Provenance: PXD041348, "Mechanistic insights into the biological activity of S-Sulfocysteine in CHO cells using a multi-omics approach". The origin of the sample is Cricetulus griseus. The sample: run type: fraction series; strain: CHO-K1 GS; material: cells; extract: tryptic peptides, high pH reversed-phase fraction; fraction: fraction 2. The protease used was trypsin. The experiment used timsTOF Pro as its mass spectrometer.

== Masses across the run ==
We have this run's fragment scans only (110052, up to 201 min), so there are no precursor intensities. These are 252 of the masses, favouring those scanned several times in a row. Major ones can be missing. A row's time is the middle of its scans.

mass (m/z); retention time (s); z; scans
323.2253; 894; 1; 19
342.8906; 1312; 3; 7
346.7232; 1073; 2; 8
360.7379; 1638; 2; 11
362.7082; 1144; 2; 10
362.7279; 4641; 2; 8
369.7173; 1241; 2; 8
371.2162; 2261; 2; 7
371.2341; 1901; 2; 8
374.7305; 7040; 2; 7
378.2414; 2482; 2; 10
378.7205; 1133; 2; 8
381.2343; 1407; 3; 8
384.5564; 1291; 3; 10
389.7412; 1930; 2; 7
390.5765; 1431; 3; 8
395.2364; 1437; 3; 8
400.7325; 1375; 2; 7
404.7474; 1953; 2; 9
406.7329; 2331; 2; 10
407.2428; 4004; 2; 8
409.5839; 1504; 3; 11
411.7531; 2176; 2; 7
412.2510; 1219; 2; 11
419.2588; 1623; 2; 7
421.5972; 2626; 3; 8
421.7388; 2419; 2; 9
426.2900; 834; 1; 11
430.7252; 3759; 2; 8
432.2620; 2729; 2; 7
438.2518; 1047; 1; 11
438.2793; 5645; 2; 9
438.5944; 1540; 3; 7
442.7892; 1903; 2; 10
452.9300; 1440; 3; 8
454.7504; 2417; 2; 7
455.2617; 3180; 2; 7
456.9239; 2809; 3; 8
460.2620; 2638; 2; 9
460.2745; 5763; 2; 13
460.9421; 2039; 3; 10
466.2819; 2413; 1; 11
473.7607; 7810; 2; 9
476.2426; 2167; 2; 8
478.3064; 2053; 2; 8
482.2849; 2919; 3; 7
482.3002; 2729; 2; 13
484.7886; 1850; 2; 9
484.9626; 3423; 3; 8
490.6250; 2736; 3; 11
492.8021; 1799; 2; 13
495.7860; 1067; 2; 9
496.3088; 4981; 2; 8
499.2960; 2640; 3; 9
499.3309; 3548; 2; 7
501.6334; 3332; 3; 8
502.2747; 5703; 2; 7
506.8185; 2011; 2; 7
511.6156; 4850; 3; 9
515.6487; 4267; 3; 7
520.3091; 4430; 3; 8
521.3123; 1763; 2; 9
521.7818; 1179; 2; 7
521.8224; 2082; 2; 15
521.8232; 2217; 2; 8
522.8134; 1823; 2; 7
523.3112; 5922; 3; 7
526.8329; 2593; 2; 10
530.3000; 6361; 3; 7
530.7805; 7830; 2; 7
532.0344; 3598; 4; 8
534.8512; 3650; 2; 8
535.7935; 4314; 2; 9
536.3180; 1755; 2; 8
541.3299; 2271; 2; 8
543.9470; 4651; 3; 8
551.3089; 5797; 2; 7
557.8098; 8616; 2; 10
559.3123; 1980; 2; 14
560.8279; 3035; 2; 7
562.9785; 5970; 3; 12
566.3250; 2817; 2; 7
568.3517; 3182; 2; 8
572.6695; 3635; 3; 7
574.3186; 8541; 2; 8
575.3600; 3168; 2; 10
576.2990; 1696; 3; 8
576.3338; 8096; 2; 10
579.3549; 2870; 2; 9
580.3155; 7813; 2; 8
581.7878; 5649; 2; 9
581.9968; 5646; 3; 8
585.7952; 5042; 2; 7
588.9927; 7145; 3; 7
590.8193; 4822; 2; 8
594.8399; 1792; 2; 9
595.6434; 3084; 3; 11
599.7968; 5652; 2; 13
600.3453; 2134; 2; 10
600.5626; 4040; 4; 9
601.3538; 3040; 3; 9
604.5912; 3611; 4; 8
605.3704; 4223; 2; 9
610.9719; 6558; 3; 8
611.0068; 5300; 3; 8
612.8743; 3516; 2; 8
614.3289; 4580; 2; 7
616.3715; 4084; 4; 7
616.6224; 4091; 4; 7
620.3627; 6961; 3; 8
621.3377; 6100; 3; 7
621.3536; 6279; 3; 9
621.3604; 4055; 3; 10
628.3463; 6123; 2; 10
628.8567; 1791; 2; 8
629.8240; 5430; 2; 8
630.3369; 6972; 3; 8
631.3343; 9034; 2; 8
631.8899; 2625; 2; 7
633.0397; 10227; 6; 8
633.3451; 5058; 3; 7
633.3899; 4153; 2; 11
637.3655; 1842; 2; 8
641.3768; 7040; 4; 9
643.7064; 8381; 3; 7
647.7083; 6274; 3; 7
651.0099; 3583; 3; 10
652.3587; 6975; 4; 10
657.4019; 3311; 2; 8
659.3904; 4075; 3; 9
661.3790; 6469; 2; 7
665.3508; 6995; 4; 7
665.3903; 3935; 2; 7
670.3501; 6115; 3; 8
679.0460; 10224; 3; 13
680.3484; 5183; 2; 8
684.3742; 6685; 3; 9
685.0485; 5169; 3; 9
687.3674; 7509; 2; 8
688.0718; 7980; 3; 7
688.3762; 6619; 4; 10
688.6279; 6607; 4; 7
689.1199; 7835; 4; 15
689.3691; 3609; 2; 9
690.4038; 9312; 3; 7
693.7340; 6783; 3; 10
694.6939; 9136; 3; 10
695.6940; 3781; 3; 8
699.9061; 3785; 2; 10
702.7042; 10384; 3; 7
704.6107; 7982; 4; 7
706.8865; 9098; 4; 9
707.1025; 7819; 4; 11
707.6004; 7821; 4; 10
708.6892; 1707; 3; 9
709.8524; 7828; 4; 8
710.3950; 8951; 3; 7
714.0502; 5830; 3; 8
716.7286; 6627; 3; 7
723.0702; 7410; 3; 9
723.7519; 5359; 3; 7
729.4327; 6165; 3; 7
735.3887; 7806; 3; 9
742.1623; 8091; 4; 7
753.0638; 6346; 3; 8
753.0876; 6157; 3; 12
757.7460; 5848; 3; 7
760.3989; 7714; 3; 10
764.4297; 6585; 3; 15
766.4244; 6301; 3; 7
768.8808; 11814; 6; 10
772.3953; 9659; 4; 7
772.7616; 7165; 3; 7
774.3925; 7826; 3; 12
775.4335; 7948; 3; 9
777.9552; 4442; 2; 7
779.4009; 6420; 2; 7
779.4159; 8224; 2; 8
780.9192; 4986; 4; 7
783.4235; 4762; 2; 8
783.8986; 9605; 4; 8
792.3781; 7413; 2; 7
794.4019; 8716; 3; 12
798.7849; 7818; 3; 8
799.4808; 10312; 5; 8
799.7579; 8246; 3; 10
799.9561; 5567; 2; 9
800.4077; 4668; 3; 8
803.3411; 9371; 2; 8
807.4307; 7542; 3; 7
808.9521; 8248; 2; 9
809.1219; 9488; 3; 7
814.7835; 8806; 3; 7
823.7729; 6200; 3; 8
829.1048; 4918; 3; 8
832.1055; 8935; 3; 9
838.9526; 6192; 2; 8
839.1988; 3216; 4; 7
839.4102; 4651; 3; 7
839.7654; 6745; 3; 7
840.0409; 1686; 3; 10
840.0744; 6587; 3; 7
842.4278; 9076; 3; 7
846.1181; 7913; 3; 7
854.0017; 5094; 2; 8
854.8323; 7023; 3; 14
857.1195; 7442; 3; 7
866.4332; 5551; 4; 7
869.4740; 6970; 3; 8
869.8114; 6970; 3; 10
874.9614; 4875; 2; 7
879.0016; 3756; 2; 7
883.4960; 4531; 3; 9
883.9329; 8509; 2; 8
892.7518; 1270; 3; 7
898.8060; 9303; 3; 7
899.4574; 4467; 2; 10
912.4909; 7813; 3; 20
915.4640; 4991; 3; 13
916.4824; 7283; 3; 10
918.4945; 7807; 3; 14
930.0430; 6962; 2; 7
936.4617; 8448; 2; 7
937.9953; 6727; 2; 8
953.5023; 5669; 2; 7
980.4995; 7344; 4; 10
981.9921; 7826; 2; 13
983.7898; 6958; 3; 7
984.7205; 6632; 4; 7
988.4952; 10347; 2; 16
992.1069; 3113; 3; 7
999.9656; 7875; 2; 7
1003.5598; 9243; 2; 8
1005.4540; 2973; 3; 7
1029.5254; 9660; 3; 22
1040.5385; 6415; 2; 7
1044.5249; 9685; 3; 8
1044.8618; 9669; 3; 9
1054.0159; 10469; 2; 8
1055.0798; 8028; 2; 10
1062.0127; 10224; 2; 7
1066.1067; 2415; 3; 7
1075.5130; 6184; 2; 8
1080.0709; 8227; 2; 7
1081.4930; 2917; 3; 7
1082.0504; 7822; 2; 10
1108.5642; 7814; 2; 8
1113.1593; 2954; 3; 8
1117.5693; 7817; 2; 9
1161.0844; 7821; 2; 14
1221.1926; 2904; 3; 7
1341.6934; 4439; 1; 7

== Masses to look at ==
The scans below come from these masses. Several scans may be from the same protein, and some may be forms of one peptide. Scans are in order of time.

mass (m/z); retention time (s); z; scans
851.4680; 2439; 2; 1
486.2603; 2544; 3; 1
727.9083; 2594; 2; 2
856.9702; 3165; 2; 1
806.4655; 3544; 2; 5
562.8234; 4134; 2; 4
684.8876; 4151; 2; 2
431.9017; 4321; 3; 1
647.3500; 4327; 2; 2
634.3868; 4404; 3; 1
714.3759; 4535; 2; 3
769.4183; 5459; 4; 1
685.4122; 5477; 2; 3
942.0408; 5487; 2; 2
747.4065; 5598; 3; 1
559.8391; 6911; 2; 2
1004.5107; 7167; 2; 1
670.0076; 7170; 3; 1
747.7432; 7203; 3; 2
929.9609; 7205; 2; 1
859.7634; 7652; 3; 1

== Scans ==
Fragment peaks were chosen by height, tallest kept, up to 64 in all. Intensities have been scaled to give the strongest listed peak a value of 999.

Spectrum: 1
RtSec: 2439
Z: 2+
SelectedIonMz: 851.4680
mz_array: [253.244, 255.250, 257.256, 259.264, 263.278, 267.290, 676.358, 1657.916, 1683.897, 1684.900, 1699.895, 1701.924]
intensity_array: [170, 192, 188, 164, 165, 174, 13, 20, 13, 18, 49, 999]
Sequence: (+304.21)-QQDGGTTGTTK(+304.21)
Conf.: about even
Protein: Set1/Ash2 histone methyltransferase complex subunit ASH2 (Ash2l, A0A9J7K455), if the peptide is right
Labelled peaks:
precursor 1701.924
b3 676.358

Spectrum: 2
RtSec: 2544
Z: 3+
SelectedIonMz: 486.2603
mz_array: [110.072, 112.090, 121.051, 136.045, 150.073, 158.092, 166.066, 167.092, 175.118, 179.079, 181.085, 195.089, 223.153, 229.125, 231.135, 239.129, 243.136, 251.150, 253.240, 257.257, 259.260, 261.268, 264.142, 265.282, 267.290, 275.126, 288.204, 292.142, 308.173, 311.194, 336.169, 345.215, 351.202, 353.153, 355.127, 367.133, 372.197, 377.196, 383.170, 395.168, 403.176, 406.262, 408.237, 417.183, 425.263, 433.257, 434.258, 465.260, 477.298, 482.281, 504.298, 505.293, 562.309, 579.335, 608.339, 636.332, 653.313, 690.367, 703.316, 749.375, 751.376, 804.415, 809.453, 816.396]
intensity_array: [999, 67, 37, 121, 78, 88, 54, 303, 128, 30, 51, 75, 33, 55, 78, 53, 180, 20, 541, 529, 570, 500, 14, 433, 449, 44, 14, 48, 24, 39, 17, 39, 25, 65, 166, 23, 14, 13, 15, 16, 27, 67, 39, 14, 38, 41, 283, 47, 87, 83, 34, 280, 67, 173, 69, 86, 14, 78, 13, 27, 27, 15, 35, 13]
Sequence: (+304.21)-EAMNQPGHLR
Conf.: almost certain
Protein: Dihydrofolate reductase (DHFR, Q2MH30)
Labelled peaks:
imm(H) 110.072
b1 434.258
b2 505.293
y5 579.335
y1 175.118
y1-NH3 158.092
a2 477.298
b3 636.332
y4 482.281
y6-NH3 690.367
a3 608.339
a1 406.262
y5-NH3 562.309
PGH internal 292.142
y4-NH3 465.260
y3-NH3 408.237
y3 425.263
GHL internal 308.173
y7-NH3 804.415
y2 288.204

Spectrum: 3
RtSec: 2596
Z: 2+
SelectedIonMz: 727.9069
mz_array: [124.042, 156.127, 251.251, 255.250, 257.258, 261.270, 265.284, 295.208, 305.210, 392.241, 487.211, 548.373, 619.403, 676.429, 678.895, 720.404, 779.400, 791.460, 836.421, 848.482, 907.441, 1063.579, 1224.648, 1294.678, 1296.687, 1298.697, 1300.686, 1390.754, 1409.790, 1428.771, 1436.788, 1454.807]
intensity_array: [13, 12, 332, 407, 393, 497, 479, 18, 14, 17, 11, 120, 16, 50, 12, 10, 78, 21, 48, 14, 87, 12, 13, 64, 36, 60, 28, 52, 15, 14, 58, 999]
Sequence: (+304.21)-SNASENPK(+304.21)
Conf.: less likely
Protein: Collagen triple helix repeat containing 1 (Cthrc1, A0A8C2QG76), if the peptide is right
Labelled peaks:
precursor 1454.807
y2 548.373
b6 907.441
y4 791.460
b1 392.241
y7 1063.579

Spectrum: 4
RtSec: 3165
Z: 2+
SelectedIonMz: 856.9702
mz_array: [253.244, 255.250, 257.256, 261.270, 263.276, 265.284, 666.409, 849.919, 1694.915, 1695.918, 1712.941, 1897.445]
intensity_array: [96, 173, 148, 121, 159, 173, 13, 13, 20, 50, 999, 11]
Sequence: (+304.21)-SQENLGNQSK(+304.21)
Conf.: about even
Protein: Protein FAM234A (Fam234a, G3HBS0), if the peptide is right
Labelled peaks:
precursor 1712.941
y3 666.409

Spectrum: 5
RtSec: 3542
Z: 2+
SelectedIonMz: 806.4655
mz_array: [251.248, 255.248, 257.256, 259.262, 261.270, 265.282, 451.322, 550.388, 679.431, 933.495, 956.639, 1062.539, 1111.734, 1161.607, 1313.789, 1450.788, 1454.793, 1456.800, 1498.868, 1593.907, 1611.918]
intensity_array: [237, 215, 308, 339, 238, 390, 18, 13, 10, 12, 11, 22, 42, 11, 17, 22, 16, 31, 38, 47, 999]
Sequence: (+42.01)-AGQSDK(+304.21)EVK(+304.21)
Conf.: highly likely
Protein: Cytochrome b5 (I79_021140, G3IBV7)
Labelled peaks:
precursor 1611.918
y4 1111.734
y8 1498.868
b7 1062.539
y1 451.322
y6 1313.789
y2 550.388
b6 933.495
b8 1161.607
y3 679.431

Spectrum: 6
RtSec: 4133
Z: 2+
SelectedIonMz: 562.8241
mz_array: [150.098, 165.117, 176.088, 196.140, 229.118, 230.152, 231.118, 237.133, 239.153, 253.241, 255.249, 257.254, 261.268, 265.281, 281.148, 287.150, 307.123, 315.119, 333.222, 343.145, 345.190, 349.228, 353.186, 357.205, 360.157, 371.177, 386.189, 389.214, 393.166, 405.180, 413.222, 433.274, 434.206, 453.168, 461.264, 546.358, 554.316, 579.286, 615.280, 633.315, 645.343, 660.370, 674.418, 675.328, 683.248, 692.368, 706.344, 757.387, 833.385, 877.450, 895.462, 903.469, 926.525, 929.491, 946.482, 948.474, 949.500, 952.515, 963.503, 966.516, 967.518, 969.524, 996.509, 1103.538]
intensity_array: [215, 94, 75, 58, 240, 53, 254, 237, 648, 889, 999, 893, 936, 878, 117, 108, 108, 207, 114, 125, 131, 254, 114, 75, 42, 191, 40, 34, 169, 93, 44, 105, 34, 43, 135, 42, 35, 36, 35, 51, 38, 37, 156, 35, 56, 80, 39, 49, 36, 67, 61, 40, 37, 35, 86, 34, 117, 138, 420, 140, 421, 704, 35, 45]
Sequence: (+304.21)-QLAGFER
Conf.: highly likely
Protein: Gamma-aminobutyric acid receptor subunit alpha-5-like protein (H671_3g8711, A0A061IHX6)
Labelled peaks:
b4 674.418
b1 433.274
y6 692.368
b2 546.358
y5 579.286
precursor-NH3^2 554.316
y3-NH3 434.206

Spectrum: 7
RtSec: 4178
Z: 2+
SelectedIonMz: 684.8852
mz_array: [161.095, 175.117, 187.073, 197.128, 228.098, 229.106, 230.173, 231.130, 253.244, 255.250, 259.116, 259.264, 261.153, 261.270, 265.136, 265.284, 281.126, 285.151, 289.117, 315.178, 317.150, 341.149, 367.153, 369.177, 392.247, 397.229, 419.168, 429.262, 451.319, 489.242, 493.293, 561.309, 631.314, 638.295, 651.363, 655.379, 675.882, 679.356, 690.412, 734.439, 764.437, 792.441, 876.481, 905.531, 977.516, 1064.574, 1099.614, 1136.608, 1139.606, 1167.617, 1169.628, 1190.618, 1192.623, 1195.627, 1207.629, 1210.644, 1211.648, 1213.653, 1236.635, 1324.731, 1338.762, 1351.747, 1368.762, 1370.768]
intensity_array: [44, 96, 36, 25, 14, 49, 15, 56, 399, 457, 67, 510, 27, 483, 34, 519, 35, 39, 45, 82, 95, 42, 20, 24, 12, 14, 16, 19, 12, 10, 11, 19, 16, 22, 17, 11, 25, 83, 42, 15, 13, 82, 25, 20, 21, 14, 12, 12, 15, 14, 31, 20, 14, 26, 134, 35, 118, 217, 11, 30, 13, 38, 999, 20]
Sequence: (+304.21)-STGELLTTSR
Conf.: highly likely
Protein: Evolutionarily conserved signaling intermediate in Toll pathway, mitochondrial (Ecsit, A0A9J7GY04)
Labelled peaks:
precursor 1368.762
y1 175.117
b4 679.356
b5 792.441
y6 690.412
y8 876.481
precursor-H2O^2 675.882
y9 977.516
b6 905.531
a4 651.363
b1 392.247
b2 493.293

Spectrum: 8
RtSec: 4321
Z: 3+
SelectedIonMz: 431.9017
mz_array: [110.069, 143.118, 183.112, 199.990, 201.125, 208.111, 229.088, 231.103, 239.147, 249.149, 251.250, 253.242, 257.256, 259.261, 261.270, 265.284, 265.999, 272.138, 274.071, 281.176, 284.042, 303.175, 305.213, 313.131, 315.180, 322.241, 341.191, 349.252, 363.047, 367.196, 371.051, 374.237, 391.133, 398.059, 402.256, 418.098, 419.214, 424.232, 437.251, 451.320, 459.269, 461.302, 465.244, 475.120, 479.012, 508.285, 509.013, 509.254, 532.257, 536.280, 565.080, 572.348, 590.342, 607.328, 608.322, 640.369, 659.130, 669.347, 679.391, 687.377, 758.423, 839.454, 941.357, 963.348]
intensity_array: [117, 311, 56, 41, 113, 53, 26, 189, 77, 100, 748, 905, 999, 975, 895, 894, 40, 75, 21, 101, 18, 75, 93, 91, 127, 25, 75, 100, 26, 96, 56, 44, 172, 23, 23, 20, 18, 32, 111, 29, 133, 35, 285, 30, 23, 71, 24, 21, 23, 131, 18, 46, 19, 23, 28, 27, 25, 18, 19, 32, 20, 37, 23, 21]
Sequence: (+304.21)-C(+57.02)AADLGLNR
Conf.: highly likely
Protein: Histidine triad nucleotide binding protein 1 (Hint1, A0A8C2N0K0)
Labelled peaks:
b1 465.244
y4 459.269
b2 536.280
a1 437.251
intact tag 305.213
y2-NH3 272.138
a2 508.285
y5 572.348
y6 687.377
b3 607.328
y7 758.423

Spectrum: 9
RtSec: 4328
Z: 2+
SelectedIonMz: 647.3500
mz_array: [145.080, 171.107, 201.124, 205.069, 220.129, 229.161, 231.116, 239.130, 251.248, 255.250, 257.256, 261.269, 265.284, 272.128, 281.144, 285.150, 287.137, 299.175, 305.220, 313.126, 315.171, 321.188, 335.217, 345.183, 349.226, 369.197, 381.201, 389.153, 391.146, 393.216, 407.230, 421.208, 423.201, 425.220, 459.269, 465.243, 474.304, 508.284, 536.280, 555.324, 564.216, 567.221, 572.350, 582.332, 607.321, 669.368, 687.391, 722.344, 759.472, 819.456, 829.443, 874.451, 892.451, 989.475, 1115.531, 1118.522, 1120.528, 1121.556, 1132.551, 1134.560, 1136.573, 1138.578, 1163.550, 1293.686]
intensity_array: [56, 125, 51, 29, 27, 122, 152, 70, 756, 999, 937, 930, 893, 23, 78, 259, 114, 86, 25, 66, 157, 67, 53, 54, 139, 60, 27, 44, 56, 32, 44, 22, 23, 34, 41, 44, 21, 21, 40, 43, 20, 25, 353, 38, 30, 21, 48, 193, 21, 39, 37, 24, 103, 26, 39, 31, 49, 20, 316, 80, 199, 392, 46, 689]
Same neutral mass as scan 8, at another charge and at about the same time. The peaks in common include that scan's b1, b2, b3, y4 and y5.
Sequence: (+304.21)-C(+57.02)AADLGLNR
Conf.: highly likely
Protein: Histidine triad nucleotide binding protein 1 (Hint1, A0A8C2N0K0)
Labelled peaks:
precursor 1293.686
y5 572.350
b4 722.344
b6 892.451
b1 465.243
y5-NH3 555.324
y4 459.269
b2 536.280
y8 829.443
b3 607.321
y6-H2O 669.368
a2 508.284

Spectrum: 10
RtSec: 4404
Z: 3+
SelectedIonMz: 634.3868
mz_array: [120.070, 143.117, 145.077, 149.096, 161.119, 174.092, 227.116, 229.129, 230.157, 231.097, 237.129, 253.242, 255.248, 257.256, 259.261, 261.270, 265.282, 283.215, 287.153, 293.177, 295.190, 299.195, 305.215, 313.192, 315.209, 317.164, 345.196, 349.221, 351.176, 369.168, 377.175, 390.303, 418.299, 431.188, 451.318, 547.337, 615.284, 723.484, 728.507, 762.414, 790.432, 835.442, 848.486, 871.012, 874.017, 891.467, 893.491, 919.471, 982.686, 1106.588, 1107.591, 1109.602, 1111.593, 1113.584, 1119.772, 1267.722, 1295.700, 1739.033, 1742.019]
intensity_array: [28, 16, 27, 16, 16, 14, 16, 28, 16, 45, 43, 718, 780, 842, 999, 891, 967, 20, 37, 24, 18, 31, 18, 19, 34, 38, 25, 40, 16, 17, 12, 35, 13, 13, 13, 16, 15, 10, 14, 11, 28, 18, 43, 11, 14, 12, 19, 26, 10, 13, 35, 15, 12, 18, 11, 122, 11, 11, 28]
Sequence: (+304.21)-IENEEVK(+304.21)K(+304.21)
Conf.: highly likely
Protein: SLIT-ROBO Rho GTPase-activating protein 2 (Srgap2, A0A9J7G1F6)
Labelled peaks:
a1 390.303
b4 790.432
b5 919.471
intact tag 305.215
b2 547.337
y1 451.318
b1 418.299
a5 891.467
y3 982.686

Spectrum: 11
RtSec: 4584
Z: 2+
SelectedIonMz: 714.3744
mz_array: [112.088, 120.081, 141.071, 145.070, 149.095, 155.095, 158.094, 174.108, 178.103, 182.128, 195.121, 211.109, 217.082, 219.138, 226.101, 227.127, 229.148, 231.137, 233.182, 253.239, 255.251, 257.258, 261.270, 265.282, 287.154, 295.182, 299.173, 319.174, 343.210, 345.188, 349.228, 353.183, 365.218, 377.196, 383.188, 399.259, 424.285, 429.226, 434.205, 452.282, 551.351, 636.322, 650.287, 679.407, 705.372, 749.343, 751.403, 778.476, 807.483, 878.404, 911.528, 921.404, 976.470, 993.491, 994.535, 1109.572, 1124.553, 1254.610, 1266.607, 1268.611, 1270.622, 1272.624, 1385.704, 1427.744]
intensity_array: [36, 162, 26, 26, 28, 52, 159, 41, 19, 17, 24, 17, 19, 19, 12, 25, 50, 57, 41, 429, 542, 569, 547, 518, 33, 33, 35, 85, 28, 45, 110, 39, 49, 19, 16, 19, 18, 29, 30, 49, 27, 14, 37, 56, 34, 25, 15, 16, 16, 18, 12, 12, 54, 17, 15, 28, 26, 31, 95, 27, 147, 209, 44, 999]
Sequence: (+304.21)-FVQVSEDSGR
Conf.: highly likely
Protein: SLIT-ROBO Rho GTPase-activating protein 2 (Srgap2, A0A9J7G1F6)
Labelled peaks:
precursor 1427.744
imm(F) 120.081
y1-NH3 158.094
y3 319.174
b3 679.407
y9 976.470
b1 452.282
y6 650.287
imm(R-NH3) 112.088
precursor-H2O^2 705.372
y4 434.205
b7 1109.572
b2 551.351
y7 749.343
a1 424.285
b4 778.476
b6 994.535

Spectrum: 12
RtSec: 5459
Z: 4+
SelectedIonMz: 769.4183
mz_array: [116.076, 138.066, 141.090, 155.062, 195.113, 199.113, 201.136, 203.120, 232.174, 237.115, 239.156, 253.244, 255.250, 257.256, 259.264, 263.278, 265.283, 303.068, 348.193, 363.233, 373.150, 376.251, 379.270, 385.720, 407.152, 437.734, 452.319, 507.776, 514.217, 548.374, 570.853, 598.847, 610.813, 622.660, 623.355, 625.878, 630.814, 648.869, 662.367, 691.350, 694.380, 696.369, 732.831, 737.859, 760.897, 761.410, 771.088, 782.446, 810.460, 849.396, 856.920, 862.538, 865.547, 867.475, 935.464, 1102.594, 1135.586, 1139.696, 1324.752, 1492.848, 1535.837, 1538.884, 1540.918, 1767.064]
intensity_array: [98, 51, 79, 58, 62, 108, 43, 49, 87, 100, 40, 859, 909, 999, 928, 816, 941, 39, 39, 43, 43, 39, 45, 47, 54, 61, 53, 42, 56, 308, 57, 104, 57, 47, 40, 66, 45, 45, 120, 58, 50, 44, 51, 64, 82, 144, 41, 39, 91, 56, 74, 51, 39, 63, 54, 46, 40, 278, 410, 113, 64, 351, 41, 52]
Sequence: (+304.21)-EASDK(+304.21)GQPVVFSQPESEEAK(+304.21)
Conf.: about even
Protein: Iron-sulfur cluster transfer protein NUBPL (LOC100760955, A0A8C2LGH1), if the peptide is right
Labelled peaks:
b7 1324.752
b6^2 598.847
b10^2 810.460
y5 867.475

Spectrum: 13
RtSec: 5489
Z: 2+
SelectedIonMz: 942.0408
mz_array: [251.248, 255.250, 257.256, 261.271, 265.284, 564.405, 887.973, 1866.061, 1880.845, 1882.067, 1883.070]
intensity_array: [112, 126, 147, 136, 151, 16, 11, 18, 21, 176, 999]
Sequence: (+304.21)-VSGSQVEVNDIK(+304.21)
Conf.: about even
Protein: SLIT-ROBO Rho GTPase-activating protein 2 (Srgap2, A0A9J7G1F6), if the peptide is right
Labelled peaks:
precursor 1883.070
y2 564.405

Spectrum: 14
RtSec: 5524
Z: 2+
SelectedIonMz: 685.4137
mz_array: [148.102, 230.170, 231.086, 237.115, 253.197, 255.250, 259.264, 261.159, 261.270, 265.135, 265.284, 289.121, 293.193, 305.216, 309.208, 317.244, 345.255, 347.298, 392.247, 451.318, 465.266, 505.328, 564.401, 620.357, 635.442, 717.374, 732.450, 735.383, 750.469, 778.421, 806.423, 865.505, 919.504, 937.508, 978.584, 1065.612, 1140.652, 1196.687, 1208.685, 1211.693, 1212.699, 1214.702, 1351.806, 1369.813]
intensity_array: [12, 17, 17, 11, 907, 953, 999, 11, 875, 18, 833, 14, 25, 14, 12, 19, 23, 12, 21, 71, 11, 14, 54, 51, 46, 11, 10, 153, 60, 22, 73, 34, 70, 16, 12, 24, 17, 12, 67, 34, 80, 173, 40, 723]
Sequence: (+304.21)-SLDDALK(+304.21)
Conf.: highly likely
Protein: Dihydrofolate reductase (DHFR, Q2MH30)
Labelled peaks:
precursor 1369.813
b4 735.383
b5 806.423
y1 451.318
b6 919.504
y4 750.469
y2 564.401
b3 620.357
y3 635.442
y5 865.505
b1 392.247
b2 505.328
intact tag 305.216
y6 978.584
b4-H2O 717.374
y4-H2O 732.450

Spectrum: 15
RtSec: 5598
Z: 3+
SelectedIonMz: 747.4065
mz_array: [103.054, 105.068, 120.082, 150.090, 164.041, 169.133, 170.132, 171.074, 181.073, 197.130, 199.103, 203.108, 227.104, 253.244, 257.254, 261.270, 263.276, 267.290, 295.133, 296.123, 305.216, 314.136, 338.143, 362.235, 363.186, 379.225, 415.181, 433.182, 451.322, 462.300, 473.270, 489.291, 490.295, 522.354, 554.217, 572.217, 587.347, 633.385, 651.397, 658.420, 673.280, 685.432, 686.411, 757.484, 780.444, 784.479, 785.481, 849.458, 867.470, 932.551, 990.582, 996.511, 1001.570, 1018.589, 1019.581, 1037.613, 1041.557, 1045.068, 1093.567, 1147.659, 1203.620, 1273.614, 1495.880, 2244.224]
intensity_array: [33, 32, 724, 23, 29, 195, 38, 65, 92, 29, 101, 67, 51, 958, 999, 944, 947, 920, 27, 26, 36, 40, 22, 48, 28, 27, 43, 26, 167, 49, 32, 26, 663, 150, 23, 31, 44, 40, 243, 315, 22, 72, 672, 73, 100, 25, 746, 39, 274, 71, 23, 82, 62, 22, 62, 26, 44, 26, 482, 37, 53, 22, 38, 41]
Sequence: (+304.21)-GQPVVFSQPESEEAK(+304.21)
Conf.: almost certain
Protein: Iron-sulfur cluster transfer protein NUBPL (LOC100760955, A0A8C2LGH1)
Labelled peaks:
b5 785.481
imm(F) 120.082
b4 686.411
b2 490.295
y7 1093.567
a4 658.420
y5 867.470
y3 651.397
PV-CO internal 169.133
y1 451.322
y2 522.354
y4 780.444
y6 996.511
a5 757.484
b6 932.551
b7 1019.581
b7-H2O 1001.570
y8-H2O 1203.620
PE internal 227.104
a2 462.300
b1 362.235
b3 587.347
PES internal 314.136
y3-H2O 633.385
y5-H2O 849.458
intact tag 305.216
b2-NH3 473.270
PESEE internal 572.217
PV internal 197.130
PES-H2O internal 296.123

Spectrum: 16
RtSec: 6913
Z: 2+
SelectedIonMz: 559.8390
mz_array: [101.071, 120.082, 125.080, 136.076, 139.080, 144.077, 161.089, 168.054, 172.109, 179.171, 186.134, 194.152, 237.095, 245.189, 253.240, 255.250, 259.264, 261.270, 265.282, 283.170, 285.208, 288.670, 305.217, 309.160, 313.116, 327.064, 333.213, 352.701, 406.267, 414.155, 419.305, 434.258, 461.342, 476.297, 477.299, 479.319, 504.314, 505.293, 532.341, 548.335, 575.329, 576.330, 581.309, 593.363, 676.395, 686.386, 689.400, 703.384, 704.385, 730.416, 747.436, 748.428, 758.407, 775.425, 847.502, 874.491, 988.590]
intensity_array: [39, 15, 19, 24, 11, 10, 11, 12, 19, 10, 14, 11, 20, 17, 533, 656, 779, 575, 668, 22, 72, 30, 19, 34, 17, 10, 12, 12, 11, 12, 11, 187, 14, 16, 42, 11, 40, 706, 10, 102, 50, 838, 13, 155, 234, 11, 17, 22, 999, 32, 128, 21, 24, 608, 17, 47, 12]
Sequence: (+304.21)-EAAQAVLL
Conf.: highly likely
Protein: Serine palmitoyltransferase 1 (SPTLC1, O54695)
Labelled peaks:
b4 704.385
b3 576.330
b2 505.293
b5 775.425
a4 676.395
b1 434.258
a3 548.335
b6 874.491
a2 477.299
imm(Q) 101.071
b5-NH3 758.407
y2 245.189
a1 406.267
b4-H2O 686.386

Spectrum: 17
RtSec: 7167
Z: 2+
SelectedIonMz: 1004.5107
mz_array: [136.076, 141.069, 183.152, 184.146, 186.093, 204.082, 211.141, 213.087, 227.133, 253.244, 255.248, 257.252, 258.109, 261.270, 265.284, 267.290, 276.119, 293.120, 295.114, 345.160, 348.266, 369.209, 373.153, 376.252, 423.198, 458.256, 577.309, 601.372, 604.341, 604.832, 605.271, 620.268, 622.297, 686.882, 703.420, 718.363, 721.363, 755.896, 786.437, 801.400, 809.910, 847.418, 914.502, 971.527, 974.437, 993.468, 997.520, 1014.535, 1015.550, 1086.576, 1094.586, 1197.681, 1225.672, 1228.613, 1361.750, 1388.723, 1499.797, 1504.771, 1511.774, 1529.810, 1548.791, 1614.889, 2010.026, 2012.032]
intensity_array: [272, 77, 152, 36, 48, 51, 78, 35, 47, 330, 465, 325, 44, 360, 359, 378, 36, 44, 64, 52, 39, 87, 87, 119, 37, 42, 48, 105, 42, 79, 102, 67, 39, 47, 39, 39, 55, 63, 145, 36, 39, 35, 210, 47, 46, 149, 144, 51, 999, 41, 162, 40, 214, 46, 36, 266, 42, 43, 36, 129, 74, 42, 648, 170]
Sequence: (+304.21)-APQGGAQTPLYC(+57.02)ALQE
Conf.: almost certain
Protein: Dehydrogenase/reductase SDR family member 13 (Dhrs13, A0A9J7GD64)
Labelled peaks:
b8 1015.550
imm(Y) 136.076
b11 1388.723
b10 1225.672
b7 914.502
b9-H2O 1094.586
y8 993.468
b6 786.437
b8-H2O 997.520
b1 376.252
b3 601.372
PLYC(+57.02)A internal 605.271
b12 1548.791
y5 620.268
C(+57.02)AL internal 345.160
y2-H2O 258.109
PLYC(+57.02)AL internal 718.363
y2 276.119

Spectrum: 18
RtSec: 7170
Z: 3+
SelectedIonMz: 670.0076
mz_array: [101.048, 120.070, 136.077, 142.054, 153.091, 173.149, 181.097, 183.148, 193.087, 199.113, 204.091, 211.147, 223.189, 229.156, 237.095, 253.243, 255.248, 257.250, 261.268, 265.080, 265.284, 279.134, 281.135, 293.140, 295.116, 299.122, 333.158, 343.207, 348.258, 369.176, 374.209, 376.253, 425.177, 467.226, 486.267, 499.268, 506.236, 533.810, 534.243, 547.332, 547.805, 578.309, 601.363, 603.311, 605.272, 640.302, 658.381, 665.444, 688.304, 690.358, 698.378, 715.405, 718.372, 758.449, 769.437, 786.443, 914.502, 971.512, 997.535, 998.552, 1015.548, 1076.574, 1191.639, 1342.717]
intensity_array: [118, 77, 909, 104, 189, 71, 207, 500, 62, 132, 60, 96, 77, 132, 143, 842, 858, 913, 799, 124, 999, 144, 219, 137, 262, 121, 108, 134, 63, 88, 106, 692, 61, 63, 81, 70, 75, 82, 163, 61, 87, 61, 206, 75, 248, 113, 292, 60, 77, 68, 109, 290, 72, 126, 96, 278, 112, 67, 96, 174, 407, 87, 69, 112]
Same neutral mass as scan 17, in a different charge state and at about the same time. Recurring here: that scan's b1, b3, b6, b7 and b8.
Sequence: (+304.21)-APQGGAQTPLYC(+57.02)ALQE
Conf.: more likely than not
Protein: Dehydrogenase/reductase SDR family member 13 (Dhrs13, A0A9J7GD64), if the peptide is right
Labelled peaks:
imm(Y) 136.077
b1 376.253
b8 1015.548
b4 658.381
b5 715.405
b6 786.443
PLYC(+57.02)A internal 605.272
b3 601.363
a6 758.449
b7 914.502
b5-NH3 698.378
PLY internal 374.209
b8-H2O 997.535
a1 348.258

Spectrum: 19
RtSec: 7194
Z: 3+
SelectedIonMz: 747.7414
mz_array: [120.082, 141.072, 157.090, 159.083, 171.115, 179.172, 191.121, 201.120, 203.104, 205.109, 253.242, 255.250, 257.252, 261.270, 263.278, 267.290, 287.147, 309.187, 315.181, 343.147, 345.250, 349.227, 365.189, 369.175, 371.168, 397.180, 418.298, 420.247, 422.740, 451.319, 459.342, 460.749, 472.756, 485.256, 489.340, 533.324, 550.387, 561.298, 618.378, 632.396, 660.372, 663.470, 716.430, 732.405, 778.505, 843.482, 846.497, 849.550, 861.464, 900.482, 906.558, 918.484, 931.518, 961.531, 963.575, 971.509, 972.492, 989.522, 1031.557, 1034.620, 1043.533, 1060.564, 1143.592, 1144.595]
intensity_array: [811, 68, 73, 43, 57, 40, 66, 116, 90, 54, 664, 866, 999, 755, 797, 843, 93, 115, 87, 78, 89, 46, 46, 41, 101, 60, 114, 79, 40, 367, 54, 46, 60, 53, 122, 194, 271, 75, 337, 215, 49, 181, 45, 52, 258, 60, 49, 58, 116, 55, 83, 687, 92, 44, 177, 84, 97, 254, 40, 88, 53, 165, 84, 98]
Sequence: (+304.21)-IAEENGAAFAGGADLVK(+304.21)
Conf.: highly likely
Protein: Large ribosomal subunit protein uL1m (LOC100760353, A0A9J7EZS7)
Labelled peaks:
imm(F) 120.082
b6 918.484
y1 451.319
b3 618.378
y2 550.387
y4 778.505
b7 989.522
y3 663.470
y7 963.575
b8 1060.564
b2 489.340
b5 861.464
b1 418.298
b7-NH3 972.492
y8 1034.620
b7-H2O 971.509
y6 906.558
b6-H2O 900.482
b8-NH3 1043.533
a7 961.531

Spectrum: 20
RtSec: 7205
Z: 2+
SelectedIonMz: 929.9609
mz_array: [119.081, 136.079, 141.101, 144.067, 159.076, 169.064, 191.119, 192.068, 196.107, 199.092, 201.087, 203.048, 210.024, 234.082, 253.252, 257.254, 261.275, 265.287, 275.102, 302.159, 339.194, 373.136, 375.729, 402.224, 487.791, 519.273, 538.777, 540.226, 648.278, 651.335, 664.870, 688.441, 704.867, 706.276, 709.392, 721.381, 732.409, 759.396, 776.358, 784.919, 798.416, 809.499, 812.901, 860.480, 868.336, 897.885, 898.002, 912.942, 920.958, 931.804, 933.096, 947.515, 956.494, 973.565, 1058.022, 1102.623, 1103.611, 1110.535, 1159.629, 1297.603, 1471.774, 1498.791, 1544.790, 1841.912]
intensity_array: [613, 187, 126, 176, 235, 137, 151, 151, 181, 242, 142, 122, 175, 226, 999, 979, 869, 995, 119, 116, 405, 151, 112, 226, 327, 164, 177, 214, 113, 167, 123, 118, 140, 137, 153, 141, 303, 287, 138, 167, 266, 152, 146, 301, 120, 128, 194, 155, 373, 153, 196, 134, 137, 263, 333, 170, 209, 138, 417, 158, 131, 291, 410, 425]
Sequence: (+304.21)-ELANQLEGTGVTC(+57.02)Y
Conf.: more likely than not
Protein: Dehydrogenase/reductase SDR family member 13 (Dhrs13, A0A9J7GD64), if the peptide is right
Labelled peaks:
b8 1159.629
precursor-H2O^2 920.958
b5 860.480
b6 973.565

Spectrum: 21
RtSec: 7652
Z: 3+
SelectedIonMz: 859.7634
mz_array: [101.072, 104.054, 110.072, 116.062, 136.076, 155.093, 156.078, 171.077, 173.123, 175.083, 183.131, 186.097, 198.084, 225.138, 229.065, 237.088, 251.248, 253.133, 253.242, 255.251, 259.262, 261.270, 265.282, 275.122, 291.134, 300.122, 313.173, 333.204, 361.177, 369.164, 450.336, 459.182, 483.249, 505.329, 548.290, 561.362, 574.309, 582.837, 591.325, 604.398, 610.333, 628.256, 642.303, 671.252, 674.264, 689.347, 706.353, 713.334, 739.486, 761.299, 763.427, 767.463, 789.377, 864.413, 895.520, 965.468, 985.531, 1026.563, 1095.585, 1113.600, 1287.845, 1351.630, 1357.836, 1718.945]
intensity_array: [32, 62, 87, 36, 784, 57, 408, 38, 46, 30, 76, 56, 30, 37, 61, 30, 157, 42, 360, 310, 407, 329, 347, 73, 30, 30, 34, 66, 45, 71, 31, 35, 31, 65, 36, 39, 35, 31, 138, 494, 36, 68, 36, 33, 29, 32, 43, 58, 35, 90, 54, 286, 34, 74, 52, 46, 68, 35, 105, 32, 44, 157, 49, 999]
Sequence: (+304.21)-VTVYQMSLPSDSTGTDPIQPH
Conf.: almost certain
Protein: Evolutionarily conserved signaling intermediate in Toll pathway, mitochondrial (Ecsit, A0A9J7GY04)
Labelled peaks:
imm(Y) 136.076
b3 604.398
y1 156.078
b4 767.463
y13 1351.630
y5 591.325
b7-H2O 1095.585
imm(H) 110.072
y8 864.413
b2 505.329
imm(M) 104.054
b5 895.520
y9 965.468
y6 706.353
y2 253.133
b6 1026.563
y5-NH3 574.309
y7-H2O 789.377
imm(Q) 101.072
b7 1113.600
PSD internal 300.122

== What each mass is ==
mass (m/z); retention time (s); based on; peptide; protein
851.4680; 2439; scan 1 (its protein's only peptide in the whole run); (+304.21)-QQDGGTTGTTK(+304.21) (uncertain); Ash2l, if the peptide is right (rests on one peptide)
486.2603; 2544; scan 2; (+304.21)-EAMNQPGHLR; DHFR
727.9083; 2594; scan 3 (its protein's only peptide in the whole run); (+304.21)-SNASENPK(+304.21) (only a guess); Cthrc1, if the peptide is right (rests on one peptide)
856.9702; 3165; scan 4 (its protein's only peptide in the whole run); (+304.21)-SQENLGNQSK(+304.21) (uncertain); Fam234a, if the peptide is right (rests on one peptide)
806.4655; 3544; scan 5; (+42.01)-AGQSDK(+304.21)EVK(+304.21); Cytochrome b5 (G3IBV7)
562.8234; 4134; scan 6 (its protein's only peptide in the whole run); (+304.21)-QLAGFER; Gamma-aminobutyric acid receptor subunit alpha-5-like protein (A0A061IHX6) (rests on one peptide)
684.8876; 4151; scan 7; (+304.21)-STGELLTTSR; Ecsit
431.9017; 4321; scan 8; (+304.21)-C(+57.02)AADLGLNR; Hint1
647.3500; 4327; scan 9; (+304.21)-C(+57.02)AADLGLNR; Hint1
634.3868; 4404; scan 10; (+304.21)-IENEEVK(+304.21)K(+304.21); Srgap2
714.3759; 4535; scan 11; (+304.21)-FVQVSEDSGR; Srgap2
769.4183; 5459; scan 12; (+304.21)-EASDK(+304.21)GQPVVFSQPESEEAK(+304.21) (uncertain); Iron-sulfur cluster transfer protein NUBPL (A0A8C2LGH1), if the peptide is right
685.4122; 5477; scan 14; (+304.21)-SLDDALK(+304.21); DHFR
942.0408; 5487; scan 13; (+304.21)-VSGSQVEVNDIK(+304.21) (uncertain); Srgap2, if the peptide is right
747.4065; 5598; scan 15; (+304.21)-GQPVVFSQPESEEAK(+304.21); Iron-sulfur cluster transfer protein NUBPL (A0A8C2LGH1)
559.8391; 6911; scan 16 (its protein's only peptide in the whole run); (+304.21)-EAAQAVLL; SPTLC1 (rests on one peptide)
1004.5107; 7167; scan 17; (+304.21)-APQGGAQTPLYC(+57.02)ALQE; Dhrs13
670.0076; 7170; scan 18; (+304.21)-APQGGAQTPLYC(+57.02)ALQE (uncertain); Dhrs13, if the peptide is right
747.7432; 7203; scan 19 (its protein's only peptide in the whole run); (+304.21)-IAEENGAAFAGGADLVK(+304.21); Large ribosomal subunit protein uL1m (A0A9J7EZS7) (rests on one peptide)
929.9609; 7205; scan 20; (+304.21)-ELANQLEGTGVTC(+57.02)Y (uncertain); Dhrs13, if the peptide is right
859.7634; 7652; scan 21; (+304.21)-VTVYQMSLPSDSTGTDPIQPH; Ecsit

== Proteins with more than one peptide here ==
- Scans 2 and 14: 2 peptides of Dihydrofolate reductase (DHFR, Q2MH30). These scans cover residues 93-99 and 124-133 of its 187 residues.
- Scans 7 and 21: 2 peptides of Evolutionarily conserved signaling intermediate in Toll pathway, mitochondrial (Ecsit, A0A9J7GY04). These scans cover residues 279-299 and 432-441 of its 467 residues.
- Scans 10 and 11: 2 peptides of SLIT-ROBO Rho GTPase-activating protein 2 (Srgap2, A0A9J7G1F6). These scans cover residues 128-137 and 382-389 of its 1071 residues. Scan 13 may belong here too.